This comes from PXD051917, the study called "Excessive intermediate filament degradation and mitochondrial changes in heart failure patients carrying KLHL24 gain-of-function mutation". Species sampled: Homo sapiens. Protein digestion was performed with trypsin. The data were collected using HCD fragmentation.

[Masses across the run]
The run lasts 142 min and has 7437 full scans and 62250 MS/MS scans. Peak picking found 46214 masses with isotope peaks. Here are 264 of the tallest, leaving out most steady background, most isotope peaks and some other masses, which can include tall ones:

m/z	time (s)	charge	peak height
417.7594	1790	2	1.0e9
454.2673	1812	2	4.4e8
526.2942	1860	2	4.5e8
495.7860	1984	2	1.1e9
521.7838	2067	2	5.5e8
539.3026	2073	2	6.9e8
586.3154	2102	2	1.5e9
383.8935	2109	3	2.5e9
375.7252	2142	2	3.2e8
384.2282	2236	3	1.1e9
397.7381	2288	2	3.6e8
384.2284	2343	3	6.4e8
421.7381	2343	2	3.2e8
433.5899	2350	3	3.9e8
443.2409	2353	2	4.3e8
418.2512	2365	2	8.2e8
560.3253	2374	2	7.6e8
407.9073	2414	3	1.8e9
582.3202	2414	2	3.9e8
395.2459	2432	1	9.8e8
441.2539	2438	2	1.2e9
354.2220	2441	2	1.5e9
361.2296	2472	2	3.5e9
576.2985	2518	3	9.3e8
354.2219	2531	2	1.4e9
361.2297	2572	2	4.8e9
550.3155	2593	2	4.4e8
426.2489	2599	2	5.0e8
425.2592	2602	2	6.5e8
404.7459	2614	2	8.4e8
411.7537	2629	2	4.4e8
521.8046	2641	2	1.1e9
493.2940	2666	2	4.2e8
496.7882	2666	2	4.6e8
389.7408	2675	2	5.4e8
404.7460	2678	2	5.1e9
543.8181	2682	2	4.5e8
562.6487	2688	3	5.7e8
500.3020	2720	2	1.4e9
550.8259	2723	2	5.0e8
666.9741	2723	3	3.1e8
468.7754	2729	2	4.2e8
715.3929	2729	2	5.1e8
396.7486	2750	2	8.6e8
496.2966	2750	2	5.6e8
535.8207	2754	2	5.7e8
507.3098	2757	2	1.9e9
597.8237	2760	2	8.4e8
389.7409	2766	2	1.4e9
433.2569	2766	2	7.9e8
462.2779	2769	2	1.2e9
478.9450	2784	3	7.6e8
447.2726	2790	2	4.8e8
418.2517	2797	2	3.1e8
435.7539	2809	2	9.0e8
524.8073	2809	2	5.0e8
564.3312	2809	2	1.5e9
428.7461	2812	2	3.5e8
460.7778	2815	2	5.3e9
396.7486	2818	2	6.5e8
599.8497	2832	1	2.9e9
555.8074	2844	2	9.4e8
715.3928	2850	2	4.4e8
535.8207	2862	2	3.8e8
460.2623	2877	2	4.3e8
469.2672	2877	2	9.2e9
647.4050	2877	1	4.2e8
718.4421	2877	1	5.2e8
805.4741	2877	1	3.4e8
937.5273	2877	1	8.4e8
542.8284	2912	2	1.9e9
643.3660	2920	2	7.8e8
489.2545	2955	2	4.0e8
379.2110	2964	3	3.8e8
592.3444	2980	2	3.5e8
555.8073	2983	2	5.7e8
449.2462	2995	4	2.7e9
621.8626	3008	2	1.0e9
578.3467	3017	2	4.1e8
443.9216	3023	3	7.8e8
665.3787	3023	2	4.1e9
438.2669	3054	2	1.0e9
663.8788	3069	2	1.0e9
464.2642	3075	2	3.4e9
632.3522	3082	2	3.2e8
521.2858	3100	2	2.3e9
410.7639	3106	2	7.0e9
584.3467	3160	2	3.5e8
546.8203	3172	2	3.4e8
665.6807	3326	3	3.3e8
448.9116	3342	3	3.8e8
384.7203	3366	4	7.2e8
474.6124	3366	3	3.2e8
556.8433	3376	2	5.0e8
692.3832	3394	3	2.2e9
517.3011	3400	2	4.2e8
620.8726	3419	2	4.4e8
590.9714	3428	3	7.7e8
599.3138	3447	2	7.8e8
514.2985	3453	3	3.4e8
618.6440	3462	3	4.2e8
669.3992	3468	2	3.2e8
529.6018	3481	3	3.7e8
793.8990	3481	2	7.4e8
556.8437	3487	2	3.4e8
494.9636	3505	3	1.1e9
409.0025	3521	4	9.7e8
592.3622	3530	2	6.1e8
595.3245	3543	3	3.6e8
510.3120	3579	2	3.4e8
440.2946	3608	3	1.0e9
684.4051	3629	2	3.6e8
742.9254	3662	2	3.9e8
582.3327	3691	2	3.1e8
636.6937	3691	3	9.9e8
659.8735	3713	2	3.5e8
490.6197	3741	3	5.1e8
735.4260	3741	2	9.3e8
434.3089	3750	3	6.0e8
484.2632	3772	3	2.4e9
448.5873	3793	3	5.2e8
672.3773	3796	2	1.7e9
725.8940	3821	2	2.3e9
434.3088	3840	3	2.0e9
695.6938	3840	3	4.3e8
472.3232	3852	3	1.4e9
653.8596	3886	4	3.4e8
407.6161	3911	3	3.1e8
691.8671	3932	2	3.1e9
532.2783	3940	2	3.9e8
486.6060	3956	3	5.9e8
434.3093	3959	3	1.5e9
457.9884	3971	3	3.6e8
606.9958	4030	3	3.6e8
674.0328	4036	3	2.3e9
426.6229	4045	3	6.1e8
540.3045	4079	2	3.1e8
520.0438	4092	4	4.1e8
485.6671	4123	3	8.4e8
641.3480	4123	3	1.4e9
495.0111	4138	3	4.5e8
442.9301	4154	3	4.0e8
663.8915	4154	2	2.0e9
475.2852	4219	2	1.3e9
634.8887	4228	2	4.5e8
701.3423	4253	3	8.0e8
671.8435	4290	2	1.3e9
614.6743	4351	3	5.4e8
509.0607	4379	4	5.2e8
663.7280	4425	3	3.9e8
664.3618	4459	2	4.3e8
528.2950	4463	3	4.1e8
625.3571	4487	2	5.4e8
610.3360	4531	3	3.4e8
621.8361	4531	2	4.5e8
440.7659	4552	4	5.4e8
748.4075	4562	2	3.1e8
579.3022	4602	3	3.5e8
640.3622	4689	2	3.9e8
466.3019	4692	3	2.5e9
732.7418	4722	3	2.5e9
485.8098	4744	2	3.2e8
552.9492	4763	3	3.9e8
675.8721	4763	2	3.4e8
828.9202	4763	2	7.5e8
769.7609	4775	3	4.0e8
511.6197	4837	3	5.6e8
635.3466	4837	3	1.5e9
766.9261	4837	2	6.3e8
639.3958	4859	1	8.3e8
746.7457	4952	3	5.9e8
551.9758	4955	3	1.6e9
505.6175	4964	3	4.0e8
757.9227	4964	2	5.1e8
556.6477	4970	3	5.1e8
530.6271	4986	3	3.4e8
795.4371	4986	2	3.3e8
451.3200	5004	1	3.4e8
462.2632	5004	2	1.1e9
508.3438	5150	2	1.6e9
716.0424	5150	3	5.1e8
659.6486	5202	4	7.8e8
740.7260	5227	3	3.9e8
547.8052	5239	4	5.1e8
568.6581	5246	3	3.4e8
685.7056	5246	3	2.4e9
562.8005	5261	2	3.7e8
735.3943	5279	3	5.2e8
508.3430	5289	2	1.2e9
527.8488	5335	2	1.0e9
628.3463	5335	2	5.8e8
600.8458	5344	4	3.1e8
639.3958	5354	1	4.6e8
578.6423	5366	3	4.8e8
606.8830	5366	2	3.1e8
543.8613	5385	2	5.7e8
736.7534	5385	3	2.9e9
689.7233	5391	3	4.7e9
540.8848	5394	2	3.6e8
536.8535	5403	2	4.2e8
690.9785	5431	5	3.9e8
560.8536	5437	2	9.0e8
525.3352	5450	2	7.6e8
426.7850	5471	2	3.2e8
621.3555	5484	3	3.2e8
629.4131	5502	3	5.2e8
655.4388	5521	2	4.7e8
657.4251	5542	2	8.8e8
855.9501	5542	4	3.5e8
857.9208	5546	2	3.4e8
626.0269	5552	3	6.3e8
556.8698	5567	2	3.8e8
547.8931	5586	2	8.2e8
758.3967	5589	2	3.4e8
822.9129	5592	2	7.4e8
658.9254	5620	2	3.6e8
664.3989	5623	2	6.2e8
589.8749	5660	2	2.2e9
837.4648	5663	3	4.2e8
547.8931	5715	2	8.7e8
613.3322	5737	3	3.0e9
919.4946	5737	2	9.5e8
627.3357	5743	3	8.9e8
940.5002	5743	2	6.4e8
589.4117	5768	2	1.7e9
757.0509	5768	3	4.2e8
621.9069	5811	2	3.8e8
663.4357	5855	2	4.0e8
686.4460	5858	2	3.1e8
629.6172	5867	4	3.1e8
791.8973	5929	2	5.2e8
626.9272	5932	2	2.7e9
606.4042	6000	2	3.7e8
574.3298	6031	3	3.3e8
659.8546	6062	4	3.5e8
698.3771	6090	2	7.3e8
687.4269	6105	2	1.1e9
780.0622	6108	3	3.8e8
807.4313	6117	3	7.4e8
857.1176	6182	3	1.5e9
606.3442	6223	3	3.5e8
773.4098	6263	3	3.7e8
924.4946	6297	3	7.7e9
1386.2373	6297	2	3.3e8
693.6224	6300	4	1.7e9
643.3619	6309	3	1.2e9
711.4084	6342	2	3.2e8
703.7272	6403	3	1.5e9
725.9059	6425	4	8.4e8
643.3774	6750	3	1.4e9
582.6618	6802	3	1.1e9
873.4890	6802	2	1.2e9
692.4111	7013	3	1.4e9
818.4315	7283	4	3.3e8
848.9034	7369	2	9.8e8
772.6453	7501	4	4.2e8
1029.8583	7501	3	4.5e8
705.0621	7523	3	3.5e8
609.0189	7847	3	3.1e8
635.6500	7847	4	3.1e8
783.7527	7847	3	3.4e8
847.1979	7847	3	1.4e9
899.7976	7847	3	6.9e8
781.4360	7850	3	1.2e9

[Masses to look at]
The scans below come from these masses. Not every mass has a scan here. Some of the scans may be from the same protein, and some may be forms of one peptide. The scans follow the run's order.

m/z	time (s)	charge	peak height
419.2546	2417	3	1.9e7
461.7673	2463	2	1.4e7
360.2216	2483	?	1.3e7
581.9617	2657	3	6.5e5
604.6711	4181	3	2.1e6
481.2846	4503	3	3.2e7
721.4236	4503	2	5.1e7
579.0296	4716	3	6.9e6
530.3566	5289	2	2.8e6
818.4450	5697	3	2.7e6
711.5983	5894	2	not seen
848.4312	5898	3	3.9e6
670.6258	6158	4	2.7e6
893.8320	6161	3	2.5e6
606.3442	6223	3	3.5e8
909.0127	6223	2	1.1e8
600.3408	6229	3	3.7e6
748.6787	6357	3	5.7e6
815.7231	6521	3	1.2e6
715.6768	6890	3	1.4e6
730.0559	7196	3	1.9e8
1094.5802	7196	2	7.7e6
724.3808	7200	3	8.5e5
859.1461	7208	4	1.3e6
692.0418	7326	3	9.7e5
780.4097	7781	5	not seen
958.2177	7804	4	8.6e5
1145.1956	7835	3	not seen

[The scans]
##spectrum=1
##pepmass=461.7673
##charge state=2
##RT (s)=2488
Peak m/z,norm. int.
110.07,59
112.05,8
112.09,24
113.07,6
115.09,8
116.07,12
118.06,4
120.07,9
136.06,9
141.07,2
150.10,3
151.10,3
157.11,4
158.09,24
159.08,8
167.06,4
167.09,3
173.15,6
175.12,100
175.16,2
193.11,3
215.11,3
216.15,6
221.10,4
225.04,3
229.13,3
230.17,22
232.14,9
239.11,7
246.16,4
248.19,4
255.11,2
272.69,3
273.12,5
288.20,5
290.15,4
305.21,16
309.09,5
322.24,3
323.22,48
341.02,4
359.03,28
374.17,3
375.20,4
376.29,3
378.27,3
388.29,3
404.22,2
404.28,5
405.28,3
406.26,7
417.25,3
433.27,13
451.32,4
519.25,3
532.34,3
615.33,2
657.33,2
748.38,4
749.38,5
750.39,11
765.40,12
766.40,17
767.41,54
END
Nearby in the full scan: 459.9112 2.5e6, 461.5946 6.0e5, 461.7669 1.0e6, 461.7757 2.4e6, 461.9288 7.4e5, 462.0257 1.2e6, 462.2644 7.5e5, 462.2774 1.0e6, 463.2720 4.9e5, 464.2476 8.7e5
Likeliest peptide: no reliable match

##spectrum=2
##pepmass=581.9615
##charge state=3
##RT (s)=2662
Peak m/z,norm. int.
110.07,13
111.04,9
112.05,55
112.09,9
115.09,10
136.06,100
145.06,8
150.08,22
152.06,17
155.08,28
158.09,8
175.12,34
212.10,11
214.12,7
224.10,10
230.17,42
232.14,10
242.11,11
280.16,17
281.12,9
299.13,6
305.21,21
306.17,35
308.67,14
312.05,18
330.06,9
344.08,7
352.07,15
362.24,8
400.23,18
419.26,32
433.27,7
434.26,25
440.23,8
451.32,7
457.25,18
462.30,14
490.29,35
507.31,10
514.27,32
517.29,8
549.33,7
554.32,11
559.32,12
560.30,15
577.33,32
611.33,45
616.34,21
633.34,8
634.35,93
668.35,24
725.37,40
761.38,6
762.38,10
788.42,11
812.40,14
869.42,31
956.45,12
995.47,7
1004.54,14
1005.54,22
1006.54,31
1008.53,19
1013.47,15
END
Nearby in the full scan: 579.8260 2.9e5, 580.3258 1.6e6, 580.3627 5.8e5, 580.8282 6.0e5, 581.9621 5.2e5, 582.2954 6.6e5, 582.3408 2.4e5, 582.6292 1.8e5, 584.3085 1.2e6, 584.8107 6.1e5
Likeliest peptide: (+304.21)-GGASGPGSGSGGPGGPAGR (0.99)
Explained peaks: 175.12 y1, 232.14 y2, 400.23 y4, 457.25 y5, 514.27 y6, 611.33 y7, 306.17 y7^2, 668.35 y8, 725.37 y9, 812.40 y10, 869.42 y11, 956.45 y12, 1013.47 y13, 362.24 b1, 419.26 b2, 490.29 b3, 577.33 b4, 634.35 b5, 788.42 b7, 158.09 y1-NH3, 440.23 y5-NH3, 995.47 y13-H2O, 559.32 b4-H2O, 616.34 b5-H2O, 462.30 a3, 549.33 a4, 145.06 int(SG), 155.08 int(GP), 212.10 int(GPG), 224.10 int(SGP-H2O), 242.11 int(SGP), 299.13 int(SGPG), 112.09 imm. R-NH3, 305.21 tag ion

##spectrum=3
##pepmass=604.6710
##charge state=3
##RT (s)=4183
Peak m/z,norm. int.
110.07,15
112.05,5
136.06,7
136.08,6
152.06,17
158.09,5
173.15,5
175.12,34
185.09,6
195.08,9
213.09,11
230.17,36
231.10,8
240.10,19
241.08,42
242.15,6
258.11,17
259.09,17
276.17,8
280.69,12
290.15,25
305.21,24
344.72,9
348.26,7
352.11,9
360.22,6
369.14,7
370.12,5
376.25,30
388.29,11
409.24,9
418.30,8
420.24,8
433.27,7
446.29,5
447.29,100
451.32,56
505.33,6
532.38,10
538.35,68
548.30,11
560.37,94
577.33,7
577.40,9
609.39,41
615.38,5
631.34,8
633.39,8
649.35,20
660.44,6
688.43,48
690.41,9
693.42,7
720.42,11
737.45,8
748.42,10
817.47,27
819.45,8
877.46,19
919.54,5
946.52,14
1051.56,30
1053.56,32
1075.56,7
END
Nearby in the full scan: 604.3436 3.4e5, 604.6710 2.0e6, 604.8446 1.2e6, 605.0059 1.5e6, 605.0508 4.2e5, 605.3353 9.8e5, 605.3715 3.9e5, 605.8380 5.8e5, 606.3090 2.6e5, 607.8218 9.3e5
Likeliest peptide: (+304.21)-AALQEEEQASK(+304.21) (0.99)
Explained peaks: 451.32 y1, 538.35 y2, 609.39 y3, 737.45 y4, 376.25 b1, 447.29 b2, 560.37 b3, 688.43 b4, 817.47 b5, 946.52 b6, 1075.56 b7, 720.42 y4-NH3, 360.22 y4-H2O^2, 348.26 a1, 532.38 a3, 660.44 a4, 231.10 int(EE-CO), 240.10 int(QE-H2O), 241.08 int(EE-H2O), 242.15 int(LQ), 258.11 int(QE), 259.09 int(EE), 305.21 tag ion

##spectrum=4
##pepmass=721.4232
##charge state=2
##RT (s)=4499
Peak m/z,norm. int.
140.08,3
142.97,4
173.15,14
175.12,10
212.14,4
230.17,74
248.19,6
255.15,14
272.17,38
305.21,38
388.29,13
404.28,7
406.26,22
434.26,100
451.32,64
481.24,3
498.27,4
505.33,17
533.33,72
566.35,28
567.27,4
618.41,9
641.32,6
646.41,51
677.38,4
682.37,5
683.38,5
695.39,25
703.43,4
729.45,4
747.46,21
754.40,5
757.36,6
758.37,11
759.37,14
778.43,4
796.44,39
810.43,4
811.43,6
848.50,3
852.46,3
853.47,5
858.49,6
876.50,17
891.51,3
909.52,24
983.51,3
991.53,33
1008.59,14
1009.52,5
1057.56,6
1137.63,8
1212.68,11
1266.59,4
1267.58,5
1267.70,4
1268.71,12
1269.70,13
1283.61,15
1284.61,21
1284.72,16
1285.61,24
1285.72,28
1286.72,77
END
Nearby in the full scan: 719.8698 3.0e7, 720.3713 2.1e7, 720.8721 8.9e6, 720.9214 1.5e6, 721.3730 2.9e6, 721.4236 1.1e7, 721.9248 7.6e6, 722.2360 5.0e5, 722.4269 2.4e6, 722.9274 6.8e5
Likeliest peptide: (+304.21)-EVLTEDK(+304.21) (0.99)
Explained peaks: 451.32 y1, 566.35 y2, 695.39 y3, 796.44 y4, 909.52 y5, 1008.59 y6, 434.26 b1, 533.33 b2, 646.41 b3, 747.46 b4, 876.50 b5, 991.53 b6, 677.38 y3-H2O, 778.43 y4-H2O, 891.51 y5-H2O, 729.45 b4-H2O, 858.49 b5-H2O, 406.26 a1, 505.33 a2, 618.41 a3, 848.50 a5, 305.21 tag ion

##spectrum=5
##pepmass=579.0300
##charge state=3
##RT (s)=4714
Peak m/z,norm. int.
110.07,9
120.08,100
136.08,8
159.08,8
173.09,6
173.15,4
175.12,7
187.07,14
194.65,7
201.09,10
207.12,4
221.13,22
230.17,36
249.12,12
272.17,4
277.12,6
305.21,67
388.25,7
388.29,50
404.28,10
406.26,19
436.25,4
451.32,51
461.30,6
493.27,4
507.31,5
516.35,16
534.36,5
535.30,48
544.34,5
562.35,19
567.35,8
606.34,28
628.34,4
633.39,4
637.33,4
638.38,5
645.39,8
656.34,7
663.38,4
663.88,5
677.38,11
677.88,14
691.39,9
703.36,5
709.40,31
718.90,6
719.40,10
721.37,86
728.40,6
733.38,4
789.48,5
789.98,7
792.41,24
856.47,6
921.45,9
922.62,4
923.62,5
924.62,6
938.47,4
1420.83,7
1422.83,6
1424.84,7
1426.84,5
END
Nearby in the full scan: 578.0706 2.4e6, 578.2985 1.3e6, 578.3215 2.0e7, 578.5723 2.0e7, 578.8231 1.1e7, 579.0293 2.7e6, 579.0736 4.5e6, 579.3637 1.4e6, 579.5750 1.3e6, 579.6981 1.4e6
Likeliest peptide: (+304.21)-MGYPVK(+304.21)K(+304.21) (0.85)
Explained peaks: 451.32 y1, 436.25 b1, 493.27 b2, 656.34 b3, 628.34 a3, 136.08 imm. Y, 305.21 tag ion

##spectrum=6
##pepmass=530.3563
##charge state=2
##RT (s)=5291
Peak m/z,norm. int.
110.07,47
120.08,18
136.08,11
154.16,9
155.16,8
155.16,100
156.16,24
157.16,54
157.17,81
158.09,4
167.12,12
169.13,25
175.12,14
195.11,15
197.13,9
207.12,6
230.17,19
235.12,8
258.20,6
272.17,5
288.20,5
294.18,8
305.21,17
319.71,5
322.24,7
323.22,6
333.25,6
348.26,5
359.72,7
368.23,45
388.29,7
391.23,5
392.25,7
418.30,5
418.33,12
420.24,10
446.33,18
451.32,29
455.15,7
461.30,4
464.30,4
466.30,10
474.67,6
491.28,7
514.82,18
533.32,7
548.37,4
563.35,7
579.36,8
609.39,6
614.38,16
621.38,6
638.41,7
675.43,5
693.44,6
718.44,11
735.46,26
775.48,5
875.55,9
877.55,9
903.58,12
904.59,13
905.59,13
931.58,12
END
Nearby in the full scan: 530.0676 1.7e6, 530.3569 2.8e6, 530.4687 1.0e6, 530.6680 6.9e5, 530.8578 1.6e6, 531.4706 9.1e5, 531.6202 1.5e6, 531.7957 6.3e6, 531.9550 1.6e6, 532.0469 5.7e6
Likeliest peptide: no confident match

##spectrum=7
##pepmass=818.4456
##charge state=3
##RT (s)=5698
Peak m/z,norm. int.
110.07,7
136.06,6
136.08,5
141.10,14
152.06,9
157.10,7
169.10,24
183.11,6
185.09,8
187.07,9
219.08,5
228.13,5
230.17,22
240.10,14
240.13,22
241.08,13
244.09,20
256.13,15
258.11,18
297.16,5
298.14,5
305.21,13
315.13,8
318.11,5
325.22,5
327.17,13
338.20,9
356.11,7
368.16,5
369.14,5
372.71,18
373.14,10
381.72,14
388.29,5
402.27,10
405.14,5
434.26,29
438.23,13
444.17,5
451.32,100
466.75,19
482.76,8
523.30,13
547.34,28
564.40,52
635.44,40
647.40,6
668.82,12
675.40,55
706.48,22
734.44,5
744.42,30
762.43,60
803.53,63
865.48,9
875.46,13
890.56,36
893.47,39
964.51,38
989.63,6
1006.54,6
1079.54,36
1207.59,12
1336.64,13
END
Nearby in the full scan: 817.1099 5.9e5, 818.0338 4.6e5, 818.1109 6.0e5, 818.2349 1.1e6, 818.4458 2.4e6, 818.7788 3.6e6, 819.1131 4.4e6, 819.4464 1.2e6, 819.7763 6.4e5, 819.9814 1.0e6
Likeliest peptide: (+304.21)-ELQSMADQEQVSPAAIK(+304.21) (0.99)
Explained peaks: 451.32 y1, 564.40 y2, 635.44 y3, 706.48 y4, 803.53 y5, 402.27 y5^2, 890.56 y6, 989.63 y7, 434.26 b1, 547.34 b2, 675.40 b3, 762.43 b4, 893.47 b5, 964.51 b6, 1079.54 b7, 1207.59 b8, 1336.64 b9, 744.42 b4-H2O, 875.46 b5-H2O, 647.40 a3, 734.44 a4, 865.48 a5, 141.10 int(PA-CO), 157.10 int(SP-CO), 169.10 int(PA), 185.09 int(SP), 187.07 int(AD), 219.08 int(SM), 228.13 int(QV), 240.10 int(QE-H2O), 240.13 int(PAA), 244.09 int(DQ), 256.13 int(SPA), 258.11 int(QE), 315.13 int(ADQ), 318.11 int(MAD), 327.17 int(SPAA), 373.14 int(DQE), 405.14 int(SMAD), 444.17 int(ADQE), 305.21 tag ion

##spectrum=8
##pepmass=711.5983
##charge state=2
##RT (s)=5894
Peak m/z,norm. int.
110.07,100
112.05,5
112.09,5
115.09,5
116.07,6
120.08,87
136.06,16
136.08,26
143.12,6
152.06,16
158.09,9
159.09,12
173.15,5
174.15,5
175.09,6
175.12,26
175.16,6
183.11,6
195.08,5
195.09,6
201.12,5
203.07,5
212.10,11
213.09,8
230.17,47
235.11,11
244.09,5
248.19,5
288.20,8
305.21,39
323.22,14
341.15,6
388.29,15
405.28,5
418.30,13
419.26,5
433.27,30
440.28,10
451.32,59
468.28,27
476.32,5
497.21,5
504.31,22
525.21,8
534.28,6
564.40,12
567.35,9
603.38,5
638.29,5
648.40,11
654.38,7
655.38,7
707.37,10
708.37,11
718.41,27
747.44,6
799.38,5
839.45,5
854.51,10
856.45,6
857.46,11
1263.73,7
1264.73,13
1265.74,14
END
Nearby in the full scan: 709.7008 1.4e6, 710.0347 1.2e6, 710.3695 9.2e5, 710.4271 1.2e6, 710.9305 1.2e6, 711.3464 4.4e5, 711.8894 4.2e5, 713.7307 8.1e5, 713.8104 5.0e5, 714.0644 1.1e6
Likeliest peptide: no peptide assigned

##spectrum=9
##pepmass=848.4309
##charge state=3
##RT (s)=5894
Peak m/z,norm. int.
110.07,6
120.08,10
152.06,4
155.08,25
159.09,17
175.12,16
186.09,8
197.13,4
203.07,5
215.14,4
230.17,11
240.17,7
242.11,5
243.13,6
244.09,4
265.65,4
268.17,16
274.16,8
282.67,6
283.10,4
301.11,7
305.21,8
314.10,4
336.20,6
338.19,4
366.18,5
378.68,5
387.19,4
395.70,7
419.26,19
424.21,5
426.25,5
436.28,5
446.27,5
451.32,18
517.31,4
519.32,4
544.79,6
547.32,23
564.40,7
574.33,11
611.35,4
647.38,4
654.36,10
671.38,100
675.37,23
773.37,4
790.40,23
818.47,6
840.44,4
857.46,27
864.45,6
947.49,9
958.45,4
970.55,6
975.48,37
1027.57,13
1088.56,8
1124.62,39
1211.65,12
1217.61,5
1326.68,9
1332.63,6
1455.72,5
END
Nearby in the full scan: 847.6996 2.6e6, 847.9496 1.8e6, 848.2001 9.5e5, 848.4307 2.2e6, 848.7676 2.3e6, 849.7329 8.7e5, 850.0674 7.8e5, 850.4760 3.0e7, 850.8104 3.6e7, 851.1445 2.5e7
Likeliest peptide: (+304.21)-NQQDGQLEDSPGLWPGAGTIR (0.99)
Explained peaks: 175.12 y1, 446.27 y4, 517.31 y5, 574.33 y6, 671.38 y7, 336.20 y7^2, 857.46 y8, 970.55 y9, 1027.57 y10, 1124.62 y11, 1211.65 y12, 1326.68 y13, 1455.72 y14, 419.26 b1, 547.32 b2, 675.37 b3, 790.40 b4, 975.48 b6, 1088.56 b7, 1217.61 b8, 1332.63 b9, 654.36 y7-NH3, 840.44 y8-NH3, 773.37 b4-NH3, 958.45 b6-NH3, 519.32 a2, 647.38 a3, 947.49 a6, 155.08 int(PG), 186.09 int(GQ), 197.13 int(TI-H2O), 203.07 int(DS), 215.14 int(TI), 242.11 int(SPG), 243.13 int(LE), 244.09 int(QD), 268.17 int(PGL), 301.11 int(QDG), 159.09 imm. W, 305.21 tag ion

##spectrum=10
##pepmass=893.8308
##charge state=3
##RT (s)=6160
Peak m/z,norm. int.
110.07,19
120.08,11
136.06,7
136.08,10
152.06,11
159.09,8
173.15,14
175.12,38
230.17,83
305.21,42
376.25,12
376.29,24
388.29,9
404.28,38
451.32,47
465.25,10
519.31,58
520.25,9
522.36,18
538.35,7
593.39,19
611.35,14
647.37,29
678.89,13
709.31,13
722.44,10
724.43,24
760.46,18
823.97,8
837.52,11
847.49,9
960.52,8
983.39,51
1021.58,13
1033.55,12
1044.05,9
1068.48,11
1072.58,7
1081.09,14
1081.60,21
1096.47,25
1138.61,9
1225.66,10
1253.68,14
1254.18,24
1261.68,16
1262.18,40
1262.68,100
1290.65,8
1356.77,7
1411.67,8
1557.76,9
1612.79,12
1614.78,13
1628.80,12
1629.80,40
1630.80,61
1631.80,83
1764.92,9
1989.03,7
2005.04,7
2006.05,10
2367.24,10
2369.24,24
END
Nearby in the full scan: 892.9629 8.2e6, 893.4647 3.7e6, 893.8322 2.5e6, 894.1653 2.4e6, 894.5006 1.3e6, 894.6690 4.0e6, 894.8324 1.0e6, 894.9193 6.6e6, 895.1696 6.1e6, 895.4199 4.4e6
Likeliest peptide: (+304.21)-VDQLSGEQEVLRGELEAAK(+304.21) (0.99)
Explained peaks: 451.32 y1, 522.36 y2, 593.39 y3, 722.44 y4, 1021.58 y7, 823.97 y12^2, 960.52 y15^2, 1081.09 y17^2, 1138.61 y18^2, 404.28 b1, 519.31 b2, 647.37 b3, 760.46 b4, 847.49 b5, 1033.55 b7, 1290.65 b9, 1044.05 b16^2, 1072.58 y17-NH3^2, 376.29 a1, 305.21 tag ion, 1081.60 y17^2 iso1
Likely interfering peptide: (+304.21)-C(+57.02)EDC(+57.02)GGLLSEGDNQGC(+57.02)YPLDGHILC(+57.02)K(+304.21), 4+, precursor 894.67. Ions: 611.35 y2, 709.31 b3, 724.43 y3, 837.52 y4, 983.39 b6, 1096.47 b7, 1356.77 y9

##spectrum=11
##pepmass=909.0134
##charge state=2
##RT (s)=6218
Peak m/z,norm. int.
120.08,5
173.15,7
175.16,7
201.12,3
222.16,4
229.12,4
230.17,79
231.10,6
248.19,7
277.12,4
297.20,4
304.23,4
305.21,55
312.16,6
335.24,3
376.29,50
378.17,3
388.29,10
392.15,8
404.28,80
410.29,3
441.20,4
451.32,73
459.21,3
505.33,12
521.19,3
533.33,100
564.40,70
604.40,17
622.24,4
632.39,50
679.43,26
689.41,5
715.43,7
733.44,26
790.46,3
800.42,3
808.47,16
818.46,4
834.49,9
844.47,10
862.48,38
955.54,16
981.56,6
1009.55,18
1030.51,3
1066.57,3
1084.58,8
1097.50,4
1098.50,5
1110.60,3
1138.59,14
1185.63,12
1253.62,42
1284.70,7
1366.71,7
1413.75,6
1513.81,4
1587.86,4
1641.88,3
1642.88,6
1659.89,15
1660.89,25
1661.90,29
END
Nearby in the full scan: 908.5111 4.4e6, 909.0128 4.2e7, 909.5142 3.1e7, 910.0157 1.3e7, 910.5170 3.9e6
Likeliest peptide: (+304.21)-VEVTEFEDIK(+304.21) (0.99)
Explained peaks: 451.32 y1, 564.40 y2, 679.43 y3, 808.47 y4, 955.54 y5, 1084.58 y6, 1185.63 y7, 1284.70 y8, 1413.75 y9, 404.28 b1, 533.33 b2, 632.39 b3, 733.44 b4, 862.48 b5, 1009.55 b6, 1138.59 b7, 1253.62 b8, 1366.71 b9, 790.46 y4-H2O, 1066.57 y6-H2O, 715.43 b4-H2O, 844.47 b5-H2O, 376.29 a1, 505.33 a2, 604.40 a3, 834.49 a5, 981.56 a6, 1110.60 a7, 201.12 int(VT), 229.12 int(EV), 231.10 int(TE), 277.12 int(EF), 378.17 int(TEF), 392.15 int(FED), 459.21 int(EVTE), 521.19 int(EFED), 120.08 imm. F, 305.21 tag ion

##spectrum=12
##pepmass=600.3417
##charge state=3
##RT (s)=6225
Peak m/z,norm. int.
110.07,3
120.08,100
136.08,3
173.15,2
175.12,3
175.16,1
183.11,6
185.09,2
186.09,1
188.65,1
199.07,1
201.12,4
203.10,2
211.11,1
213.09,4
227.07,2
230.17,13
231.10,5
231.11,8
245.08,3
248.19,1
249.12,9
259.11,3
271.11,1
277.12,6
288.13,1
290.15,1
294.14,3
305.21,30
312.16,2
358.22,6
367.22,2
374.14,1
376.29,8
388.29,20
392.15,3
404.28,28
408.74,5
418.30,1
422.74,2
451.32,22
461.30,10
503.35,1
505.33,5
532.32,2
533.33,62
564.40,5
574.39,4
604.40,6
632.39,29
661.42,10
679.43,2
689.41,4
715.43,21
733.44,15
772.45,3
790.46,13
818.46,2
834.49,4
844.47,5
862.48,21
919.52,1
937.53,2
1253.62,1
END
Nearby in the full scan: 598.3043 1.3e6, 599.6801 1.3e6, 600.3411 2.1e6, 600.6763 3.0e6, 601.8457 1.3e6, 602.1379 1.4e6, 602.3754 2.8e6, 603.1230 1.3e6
Likeliest peptide: (+304.21)-VEVTEFE(-18.01)DIK(+304.21) (0.50) or (+304.21)-VEVTEFED(-18.01)IK(+304.21) (0.40)
Explained peaks for the first candidate: 451.32 y1, 564.40 y2, 679.43 y3, 790.46 y4, 937.53 y5, 404.28 b1, 533.33 b2, 632.39 b3, 733.44 b4, 862.48 b5, 661.42 y3-H2O, 772.45 y4-H2O, 919.52 y5-H2O, 715.43 b4-H2O, 844.47 b5-H2O, 376.29 a1, 505.33 a2, 604.40 a3, 834.49 a5, 183.11 int(VT-H2O), 199.07 int(E(-18.01)D-CO), 201.12 int(VT), 203.10 int(TE-CO), 213.09 int(TE-H2O), 227.07 int(E(-18.01)D), 231.10 int(TE), 231.11 int(FE(-18.01)-CO), 249.12 int(EF-CO), 259.11 int(FE(-18.01)), 277.12 int(EF), 374.14 int(FE(-18.01)D), 120.08 imm. F, 305.21 tag ion

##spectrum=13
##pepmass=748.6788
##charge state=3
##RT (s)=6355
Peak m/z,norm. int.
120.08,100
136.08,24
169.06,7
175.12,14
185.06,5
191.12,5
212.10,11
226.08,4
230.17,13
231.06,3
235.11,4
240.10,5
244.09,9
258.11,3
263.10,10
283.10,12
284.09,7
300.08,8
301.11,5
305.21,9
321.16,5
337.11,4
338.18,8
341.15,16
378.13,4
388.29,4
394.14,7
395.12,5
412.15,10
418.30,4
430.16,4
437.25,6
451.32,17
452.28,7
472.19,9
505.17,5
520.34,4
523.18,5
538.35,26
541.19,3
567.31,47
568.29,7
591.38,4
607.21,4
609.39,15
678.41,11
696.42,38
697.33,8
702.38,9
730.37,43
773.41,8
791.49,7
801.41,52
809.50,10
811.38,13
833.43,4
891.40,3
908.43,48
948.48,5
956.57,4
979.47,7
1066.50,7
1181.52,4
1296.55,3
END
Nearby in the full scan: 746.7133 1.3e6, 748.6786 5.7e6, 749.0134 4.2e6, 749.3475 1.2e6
Likeliest peptide: (+304.21)-FDYAFDDSAPNEMVYR (0.99)
Explained peaks: 175.12 y1, 338.18 y2, 437.25 y3, 568.29 y4, 697.33 y5, 811.38 y6, 908.43 y7, 979.47 y8, 1066.50 y9, 1181.52 y10, 1296.55 y11, 452.28 b1, 567.31 b2, 730.37 b3, 801.41 b4, 948.48 b5, 321.16 y2-NH3, 891.40 y7-NH3, 702.38 a3, 773.41 a4, 212.10 int(PN), 226.08 int(NE-H2O), 231.06 int(DD), 235.11 int(YA), 244.09 int(NE), 263.10 int(FD), 341.15 int(PNE), 378.13 int(FDD), 472.19 int(PNEM), 120.08 imm. F, 136.08 imm. Y, 305.21 tag ion

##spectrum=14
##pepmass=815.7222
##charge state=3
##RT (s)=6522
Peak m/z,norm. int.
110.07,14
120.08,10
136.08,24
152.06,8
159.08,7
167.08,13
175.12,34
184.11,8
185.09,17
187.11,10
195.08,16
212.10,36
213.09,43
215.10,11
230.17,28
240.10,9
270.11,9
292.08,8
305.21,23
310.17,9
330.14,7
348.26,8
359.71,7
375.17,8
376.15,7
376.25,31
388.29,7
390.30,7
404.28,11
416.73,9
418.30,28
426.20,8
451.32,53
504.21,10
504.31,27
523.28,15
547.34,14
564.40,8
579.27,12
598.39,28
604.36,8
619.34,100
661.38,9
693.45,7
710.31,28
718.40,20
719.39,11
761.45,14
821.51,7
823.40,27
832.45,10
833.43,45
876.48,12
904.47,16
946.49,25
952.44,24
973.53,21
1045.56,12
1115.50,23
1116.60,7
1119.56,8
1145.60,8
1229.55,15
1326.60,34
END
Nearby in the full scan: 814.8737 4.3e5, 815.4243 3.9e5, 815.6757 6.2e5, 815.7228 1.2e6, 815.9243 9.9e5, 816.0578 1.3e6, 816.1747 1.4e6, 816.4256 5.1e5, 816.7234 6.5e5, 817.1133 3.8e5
Likeliest peptide: (+304.21)-AQDVDATNPNYEIMC(+57.02)MIR (0.99)
Explained peaks: 175.12 y1, 579.27 y4, 710.31 y5, 823.40 y6, 952.44 y7, 1115.50 y8, 1229.55 y9, 1326.60 y10, 376.25 b1, 504.31 b2, 619.34 b3, 718.40 b4, 833.43 b5, 904.47 b6, 1119.56 b8, 348.26 a1, 184.11 int(NP-CO), 187.11 int(DV-CO), 212.10 int(NP), 215.10 int(DV), 292.08 int(MC(+57.02)), 375.17 int(PNY), 504.21 int(PNYE), 136.08 imm. Y, 305.21 tag ion
Likely interfering peptide: (+304.21)-IEGGNGNVATQQNSLEQLEPDYFK(+304.21), 4+, precursor 815.68. Ions: 451.32 y1, 547.34 b2, 598.39 y2, 604.36 b3, 661.38 b4, 761.45 y3, 832.45 b6, 876.48 y4, 946.49 b7, 973.53 y5, 1045.56 b8, 1116.60 b9

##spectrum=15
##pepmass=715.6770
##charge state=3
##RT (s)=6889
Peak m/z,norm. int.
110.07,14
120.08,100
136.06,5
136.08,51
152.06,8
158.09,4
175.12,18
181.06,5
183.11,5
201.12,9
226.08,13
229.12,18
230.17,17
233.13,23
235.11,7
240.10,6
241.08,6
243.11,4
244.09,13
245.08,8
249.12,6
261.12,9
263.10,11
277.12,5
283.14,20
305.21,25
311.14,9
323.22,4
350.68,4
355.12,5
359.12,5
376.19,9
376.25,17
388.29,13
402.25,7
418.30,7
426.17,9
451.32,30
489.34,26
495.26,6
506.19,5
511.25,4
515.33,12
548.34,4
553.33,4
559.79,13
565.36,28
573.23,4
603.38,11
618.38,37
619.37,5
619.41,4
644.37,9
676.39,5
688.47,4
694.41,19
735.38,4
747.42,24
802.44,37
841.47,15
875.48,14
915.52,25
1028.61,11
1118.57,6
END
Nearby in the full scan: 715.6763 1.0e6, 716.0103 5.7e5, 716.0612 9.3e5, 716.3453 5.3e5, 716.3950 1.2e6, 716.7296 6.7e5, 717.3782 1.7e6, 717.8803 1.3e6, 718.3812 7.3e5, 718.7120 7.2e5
Likeliest peptide: IDFYFDENPYFENK(+304.21) (0.90)
Explained peaks: 451.32 y1, 565.36 y2, 694.41 y3, 841.47 y4, 229.12 b2, 376.19 b3, 548.34 y2-NH3, 676.39 y3-H2O, 201.12 a2, 359.12 int(DEN), 426.17 int(DFY), 506.19 int(FDEN), 573.23 int(DFYF), 120.08 imm. F, 136.08 imm. Y, 305.21 tag ion

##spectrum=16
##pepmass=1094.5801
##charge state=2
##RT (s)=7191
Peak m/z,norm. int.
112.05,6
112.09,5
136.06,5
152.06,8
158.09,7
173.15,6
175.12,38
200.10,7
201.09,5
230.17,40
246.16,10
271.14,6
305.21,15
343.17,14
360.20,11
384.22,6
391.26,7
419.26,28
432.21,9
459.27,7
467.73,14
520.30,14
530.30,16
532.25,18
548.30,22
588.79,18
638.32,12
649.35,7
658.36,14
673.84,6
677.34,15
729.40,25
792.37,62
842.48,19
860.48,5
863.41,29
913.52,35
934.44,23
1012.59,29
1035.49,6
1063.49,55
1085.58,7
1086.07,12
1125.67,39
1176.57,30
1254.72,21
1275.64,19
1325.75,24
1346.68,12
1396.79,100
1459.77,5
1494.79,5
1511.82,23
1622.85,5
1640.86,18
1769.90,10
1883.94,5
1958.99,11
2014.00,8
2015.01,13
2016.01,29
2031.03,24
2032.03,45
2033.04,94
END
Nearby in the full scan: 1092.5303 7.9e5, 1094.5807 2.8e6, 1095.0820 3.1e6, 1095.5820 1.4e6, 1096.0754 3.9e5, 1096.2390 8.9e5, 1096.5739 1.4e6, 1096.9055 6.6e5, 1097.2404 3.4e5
Likeliest peptide: (+304.21)-NEEDAAELVALAQAVNAR (0.99)
Explained peaks: 175.12 y1, 246.16 y2, 360.20 y3, 459.27 y4, 530.30 y5, 658.36 y6, 729.40 y7, 842.48 y8, 913.52 y9, 1012.59 y10, 1125.67 y11, 1254.72 y12, 1325.75 y13, 1396.79 y14, 1511.82 y15, 1640.86 y16, 1769.90 y17, 419.26 b1, 548.30 b2, 677.34 b3, 792.37 b4, 863.41 b5, 934.44 b6, 1063.49 b7, 1176.57 b8, 1275.64 b9, 1346.68 b10, 1459.77 b11, 158.09 y1-NH3, 343.17 y3-NH3, 1494.79 y15-NH3, 1622.85 y16-H2O, 391.26 a1, 520.30 a2, 649.35 a3, 1035.49 a7, 1085.58 parent-H2O^2, 1086.07 parent-NH3^2, 200.10 int(AQ), 201.09 int(AE), 271.14 int(AQA), 384.22 int(ALAQ), 112.09 imm. R-NH3, 305.21 tag ion

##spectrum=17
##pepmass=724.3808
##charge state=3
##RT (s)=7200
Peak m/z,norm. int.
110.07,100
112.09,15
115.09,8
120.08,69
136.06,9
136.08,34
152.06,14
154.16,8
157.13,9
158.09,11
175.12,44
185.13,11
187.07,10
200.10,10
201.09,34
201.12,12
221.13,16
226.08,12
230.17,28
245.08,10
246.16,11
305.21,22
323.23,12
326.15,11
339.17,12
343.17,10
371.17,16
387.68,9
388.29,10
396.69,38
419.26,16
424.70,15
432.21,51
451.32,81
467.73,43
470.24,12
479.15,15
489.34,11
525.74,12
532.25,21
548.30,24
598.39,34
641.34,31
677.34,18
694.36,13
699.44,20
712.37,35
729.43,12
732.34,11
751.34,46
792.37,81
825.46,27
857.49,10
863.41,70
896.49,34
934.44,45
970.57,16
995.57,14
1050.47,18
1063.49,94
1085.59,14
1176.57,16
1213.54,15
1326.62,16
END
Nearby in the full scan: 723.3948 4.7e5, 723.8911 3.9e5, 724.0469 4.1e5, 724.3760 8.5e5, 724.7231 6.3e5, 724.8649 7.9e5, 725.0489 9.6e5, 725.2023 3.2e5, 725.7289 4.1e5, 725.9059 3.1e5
Against scan 16, the neutral mass is about 17.03 Da lighter. Shared peaks include scan 16's b3, b4, b5, b6, b7, b8, y1 and y2. Shifted by that mass: scan 16's y3 to 343.17, y6 to 641.34, y7 to 712.37, y8 to 825.46, y9 to 896.49.
Likeliest peptide: (+304.21)-NEEDAAELVALAQAVN(-17.03)AR (0.75)
Explained peaks: 175.12 y1, 246.16 y2, 343.17 y3, 641.34 y6, 712.37 y7, 825.46 y8, 896.49 y9, 995.57 y10, 419.26 b1, 548.30 b2, 677.34 b3, 792.37 b4, 863.41 b5, 934.44 b6, 1063.49 b7, 1176.57 b8, 158.09 y1-NH3, 326.15 y3-NH3, 112.09 imm. R-NH3, 305.21 tag ion

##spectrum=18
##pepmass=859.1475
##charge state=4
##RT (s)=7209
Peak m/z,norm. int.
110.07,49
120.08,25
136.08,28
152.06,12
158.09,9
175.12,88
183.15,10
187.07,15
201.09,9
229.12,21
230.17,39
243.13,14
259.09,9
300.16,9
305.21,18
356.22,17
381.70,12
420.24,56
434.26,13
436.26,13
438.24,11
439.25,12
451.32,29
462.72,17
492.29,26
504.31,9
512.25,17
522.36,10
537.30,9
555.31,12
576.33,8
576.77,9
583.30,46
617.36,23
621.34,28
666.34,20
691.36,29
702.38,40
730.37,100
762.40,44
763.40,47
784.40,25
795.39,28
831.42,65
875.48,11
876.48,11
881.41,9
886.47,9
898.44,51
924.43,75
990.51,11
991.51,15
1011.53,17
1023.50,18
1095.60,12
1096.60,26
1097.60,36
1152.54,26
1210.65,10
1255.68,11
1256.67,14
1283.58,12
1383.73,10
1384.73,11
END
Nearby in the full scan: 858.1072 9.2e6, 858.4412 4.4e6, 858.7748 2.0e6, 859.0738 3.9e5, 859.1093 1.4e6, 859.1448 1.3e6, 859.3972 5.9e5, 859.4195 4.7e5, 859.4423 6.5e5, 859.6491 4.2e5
Likeliest peptide: (+304.21)-MTEEEVEMLVAGHEDSNGC(+57.02)INYEAFVR (0.99)
Explained peaks: 175.12 y1, 492.29 y4, 621.34 y5, 784.40 y6, 898.44 y7, 1011.53 y8, 436.26 b1, 537.30 b2, 666.34 b3, 795.39 b4, 924.43 b5, 1023.50 b6, 1152.54 b7, 1283.58 b8, 158.09 y1-NH3, 881.41 y7-NH3, 110.07 imm. H, 120.08 imm. F, 136.08 imm. Y, 305.21 tag ion
Likely interfering peptide: (+304.21)-EAADAIDAEGASAPLMELLHSR, 3+, precursor 857.78. Ions: 576.33 b3, 691.36 b4, 762.40 b5, 875.48 b6, 990.51 b7, 1095.60 y9

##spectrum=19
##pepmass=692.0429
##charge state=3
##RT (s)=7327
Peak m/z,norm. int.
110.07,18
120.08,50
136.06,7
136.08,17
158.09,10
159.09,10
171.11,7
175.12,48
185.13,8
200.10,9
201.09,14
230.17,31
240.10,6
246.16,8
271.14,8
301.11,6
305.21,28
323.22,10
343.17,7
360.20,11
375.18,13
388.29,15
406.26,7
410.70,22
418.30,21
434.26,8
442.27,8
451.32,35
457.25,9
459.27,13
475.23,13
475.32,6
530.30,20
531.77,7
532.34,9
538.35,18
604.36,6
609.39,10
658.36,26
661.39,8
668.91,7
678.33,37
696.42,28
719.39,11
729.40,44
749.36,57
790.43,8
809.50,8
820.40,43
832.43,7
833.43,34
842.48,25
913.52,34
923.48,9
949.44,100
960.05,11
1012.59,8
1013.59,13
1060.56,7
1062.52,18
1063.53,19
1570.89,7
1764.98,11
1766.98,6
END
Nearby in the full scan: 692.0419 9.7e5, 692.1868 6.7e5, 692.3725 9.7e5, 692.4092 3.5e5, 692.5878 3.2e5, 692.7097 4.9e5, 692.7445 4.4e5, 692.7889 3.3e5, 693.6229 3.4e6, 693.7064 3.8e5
Against scan 16, this peptide measures about 114.04 Da lighter. Recurring here: scan 16's y3, y4, y5, y6, y7, y8, y9 and y10. Moved by the same mass: that scan's b2 to 434.26 (b1 here), b4 to 678.33 (b3 here), b5 to 749.36 (b4 here), b6 to 820.40 (b5 here), b7 to 949.44 (b6 here).
Likeliest peptide: (+304.21)-EEDAAELVALAQAVNAR (0.99)
Explained peaks: 175.12 y1, 246.16 y2, 360.20 y3, 459.27 y4, 530.30 y5, 658.36 y6, 729.40 y7, 842.48 y8, 913.52 y9, 1012.59 y10, 434.26 b1, 678.33 b3, 749.36 b4, 820.40 b5, 949.44 b6, 1062.52 b7, 158.09 y1-NH3, 343.17 y3-NH3, 406.26 a1, 171.11 int(VA), 185.13 int(AL), 200.10 int(AQ), 201.09 int(AE), 271.14 int(AQA), 305.21 tag ion, 1063.53 b7 iso1

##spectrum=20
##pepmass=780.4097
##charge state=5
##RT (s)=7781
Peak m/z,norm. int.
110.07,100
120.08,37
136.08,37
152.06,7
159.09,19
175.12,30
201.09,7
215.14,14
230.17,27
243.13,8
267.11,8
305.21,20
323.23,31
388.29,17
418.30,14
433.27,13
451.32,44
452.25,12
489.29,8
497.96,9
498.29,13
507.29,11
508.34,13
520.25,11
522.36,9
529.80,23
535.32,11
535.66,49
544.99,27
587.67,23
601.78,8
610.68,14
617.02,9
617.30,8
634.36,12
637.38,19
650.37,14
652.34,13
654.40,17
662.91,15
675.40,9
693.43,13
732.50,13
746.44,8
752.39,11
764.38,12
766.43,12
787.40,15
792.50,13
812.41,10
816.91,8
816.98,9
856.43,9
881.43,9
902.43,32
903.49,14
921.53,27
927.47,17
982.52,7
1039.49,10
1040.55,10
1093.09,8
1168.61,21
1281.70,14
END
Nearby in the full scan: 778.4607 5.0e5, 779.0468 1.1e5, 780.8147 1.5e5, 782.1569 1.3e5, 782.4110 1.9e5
Likeliest peptide: (+304.21)-QVEQEK(+304.21)C(+57.02)ELQAALEEAEASLEHEEGK(+304.21) at M+1 (0.45) or (+304.21)-QVEQEK(+304.21)C(+57.02)EIQAALEEAEASLEHEEGK(+304.21) at M+1 (0.45)
Explained peaks for the first candidate: 451.32 y1, 508.34 y2, 637.38 y3, 766.43 y4, 903.49 y5, 452.25 y5^2, 652.34 y9^2, 752.39 y11^2, 816.91 y12^2, 881.43 y13^2, 433.27 b1, 110.07 imm. H, 305.21 tag ion

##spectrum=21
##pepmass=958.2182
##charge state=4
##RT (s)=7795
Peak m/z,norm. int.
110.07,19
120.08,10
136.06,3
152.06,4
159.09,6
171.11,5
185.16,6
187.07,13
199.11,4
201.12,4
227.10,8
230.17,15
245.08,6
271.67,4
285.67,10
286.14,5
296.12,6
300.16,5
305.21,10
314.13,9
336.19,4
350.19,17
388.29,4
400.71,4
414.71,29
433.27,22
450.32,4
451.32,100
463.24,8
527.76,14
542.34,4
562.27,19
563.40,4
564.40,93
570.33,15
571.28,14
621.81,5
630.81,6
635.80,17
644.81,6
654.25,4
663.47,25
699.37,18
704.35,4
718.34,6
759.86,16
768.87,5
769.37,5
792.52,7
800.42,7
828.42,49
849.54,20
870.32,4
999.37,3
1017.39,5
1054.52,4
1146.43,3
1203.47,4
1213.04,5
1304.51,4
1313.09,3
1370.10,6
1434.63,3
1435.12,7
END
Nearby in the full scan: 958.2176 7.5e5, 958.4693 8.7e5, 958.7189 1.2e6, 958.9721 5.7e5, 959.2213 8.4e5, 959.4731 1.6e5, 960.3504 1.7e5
Likeliest peptide: (+304.21)-QHEEPESFFTWFTDHSDAGADELGEVIK(+304.21) (0.99)
Explained peaks: 451.32 y1, 564.40 y2, 663.47 y3, 792.52 y4, 849.54 y5, 433.27 b1, 570.33 b2, 285.67 b2^2, 699.37 b3, 350.19 b3^2, 828.42 b4, 414.71 b4^2, 463.24 b5^2, 1054.52 b6, 527.76 b6^2, 571.28 b7^2, 644.81 b8^2, 718.34 b9^2, 768.87 b10^2, 1213.04 b17^2, 1370.10 b21^2, 1434.63 b22^2, 562.27 b7-H2O^2, 635.80 b8-H2O^2, 759.86 b10-H2O^2, 542.34 a2, 800.42 a4, 171.11 int(LG), 187.07 int(DA), 199.11 int(EP-CO), 227.10 int(EP), 245.08 int(DE), 286.14 int(GEV), 296.12 int(PES-H2O), 300.16 int(ELG), 314.13 int(PES), 110.07 imm. H, 120.08 imm. F, 159.09 imm. W, 305.21 tag ion, 769.37 b10^2 iso1, 1435.12 b22^2 iso1

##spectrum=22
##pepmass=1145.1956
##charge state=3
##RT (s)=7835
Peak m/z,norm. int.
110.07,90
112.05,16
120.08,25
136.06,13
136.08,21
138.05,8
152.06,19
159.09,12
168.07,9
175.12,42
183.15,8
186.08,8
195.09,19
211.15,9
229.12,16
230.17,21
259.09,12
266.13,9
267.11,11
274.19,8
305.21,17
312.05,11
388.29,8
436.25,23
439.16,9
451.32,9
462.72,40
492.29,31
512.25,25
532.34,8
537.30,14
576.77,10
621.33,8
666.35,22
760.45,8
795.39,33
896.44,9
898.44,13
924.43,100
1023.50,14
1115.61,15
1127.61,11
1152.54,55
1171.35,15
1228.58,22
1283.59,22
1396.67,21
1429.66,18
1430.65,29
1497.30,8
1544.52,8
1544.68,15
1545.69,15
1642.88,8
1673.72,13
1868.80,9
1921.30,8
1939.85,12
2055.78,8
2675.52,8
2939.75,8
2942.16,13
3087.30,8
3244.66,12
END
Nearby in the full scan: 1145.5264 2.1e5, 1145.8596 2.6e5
The same neutral mass as scan 18, at another charge, but 10 min later. Recurring here: scan 18's b5, b6, b7, b8, y1, y4, y5 and y7.
Likeliest peptide: (+304.21)-MTEEEVEMLVAGHEDSNGC(+57.02)INYEAFVR (0.99)
Explained peaks: 175.12 y1, 274.19 y2, 492.29 y4, 621.33 y5, 898.44 y7, 1228.58 y10, 1429.66 y12, 1544.68 y13, 1673.72 y14, 436.25 b1, 537.30 b2, 666.35 b3, 795.39 b4, 924.43 b5, 1023.50 b6, 1152.54 b7, 1283.59 b8, 1396.67 b9, 896.44 a5, 195.09 int(GH), 229.12 int(EV), 259.09 int(EE), 266.13 int(AGH), 267.11 int(HE), 439.16 int(GHED), 110.07 imm. H, 120.08 imm. F, 136.08 imm. Y, 305.21 tag ion, 1430.65 y12 iso1, 1545.69 y13 iso1

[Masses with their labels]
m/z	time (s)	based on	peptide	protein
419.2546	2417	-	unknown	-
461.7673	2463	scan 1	unknown	-
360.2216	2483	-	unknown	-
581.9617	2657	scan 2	(+304.21)-GGASGPGSGSGGPGGPAGR	CNOT11
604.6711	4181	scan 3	(+304.21)-AALQEEEQASK(+304.21)	KIF2A
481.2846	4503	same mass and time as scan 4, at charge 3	(+304.21)-EVLTEDK(+304.21)	UBA1
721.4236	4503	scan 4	(+304.21)-EVLTEDK(+304.21)	UBA1
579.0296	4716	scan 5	(+304.21)-MGYPVK(+304.21)K(+304.21)	MRPS35
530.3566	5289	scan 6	unknown	-
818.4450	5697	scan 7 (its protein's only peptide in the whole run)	(+304.21)-ELQSMADQEQVSPAAIK(+304.21)	PYCR1 (rests on one peptide)
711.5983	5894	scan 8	unknown	-
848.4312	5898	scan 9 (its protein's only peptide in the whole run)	(+304.21)-NQQDGQLEDSPGLWPGAGTIR	GMPPA (rests on one peptide)
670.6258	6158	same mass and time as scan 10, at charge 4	(+304.21)-VDQLSGEQEVLRGELEAAK(+304.21)	MAPK8IP3
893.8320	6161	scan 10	(+304.21)-VDQLSGEQEVLRGELEAAK(+304.21)	MAPK8IP3
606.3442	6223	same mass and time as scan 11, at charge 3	(+304.21)-VEVTEFEDIK(+304.21)	SET (or a close relative)
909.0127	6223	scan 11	(+304.21)-VEVTEFEDIK(+304.21)	SET (or a close relative)
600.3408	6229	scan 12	(+304.21)-VEVTEFE(-18.01)DIK(+304.21) (site uncertain)	SET (or a close relative)
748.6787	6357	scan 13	(+304.21)-FDYAFDDSAPNEMVYR	KIF2A
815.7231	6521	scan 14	(+304.21)-AQDVDATNPNYEIMC(+57.02)MIR	KIF2A
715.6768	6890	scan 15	IDFYFDENPYFENK(+304.21)	SET (or a close relative)
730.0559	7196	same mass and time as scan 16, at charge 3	(+304.21)-NEEDAAELVALAQAVNAR	UBA1
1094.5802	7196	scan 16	(+304.21)-NEEDAAELVALAQAVNAR	UBA1
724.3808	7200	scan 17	(+304.21)-NEEDAAELVALAQAVN(-17.03)AR (uncertain)	UBA1, if the peptide is right
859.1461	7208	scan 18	(+304.21)-MTEEEVEMLVAGHEDSNGC(+57.02)INYEAFVR	MYL6
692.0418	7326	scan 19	(+304.21)-EEDAAELVALAQAVNAR	UBA1
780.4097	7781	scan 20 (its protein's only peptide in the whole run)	(+304.21)-QVEQEK(+304.21)C(+57.02)ELQAALEEAEASLEHEEGK(+304.21) at M+1 (I or L uncertain)	MYH2 (or a close relative) (rests on one peptide)
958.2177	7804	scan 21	(+304.21)-QHEEPESFFTWFTDHSDAGADELGEVIK(+304.21)	SET
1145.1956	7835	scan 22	(+304.21)-MTEEEVEMLVAGHEDSNGC(+57.02)INYEAFVR	MYL6

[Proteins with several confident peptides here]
- Scans 3, 13 and 14: 3 peptides of Kinesin-like protein KIF2A (KIF2A, O00139). These scans cover residues 185-202, 276-291 and 686-696 of its 706 residues.
- Scans 4, 16 and 19: 3 peptides of Ubiquitin-like modifier-activating enzyme 1 (UBA1, P22314). These scans cover residues 351-368 and 437-443 of its 1058 residues. Scan 17 may belong here too.
- Scans 11, 12, 15 and 21: 3 peptides of Protein SET (SET, Q01105). These scans cover residues 123-132, 137-150 and 195-222 of its 290 residues. 2 of the peptides could also come from a close relative.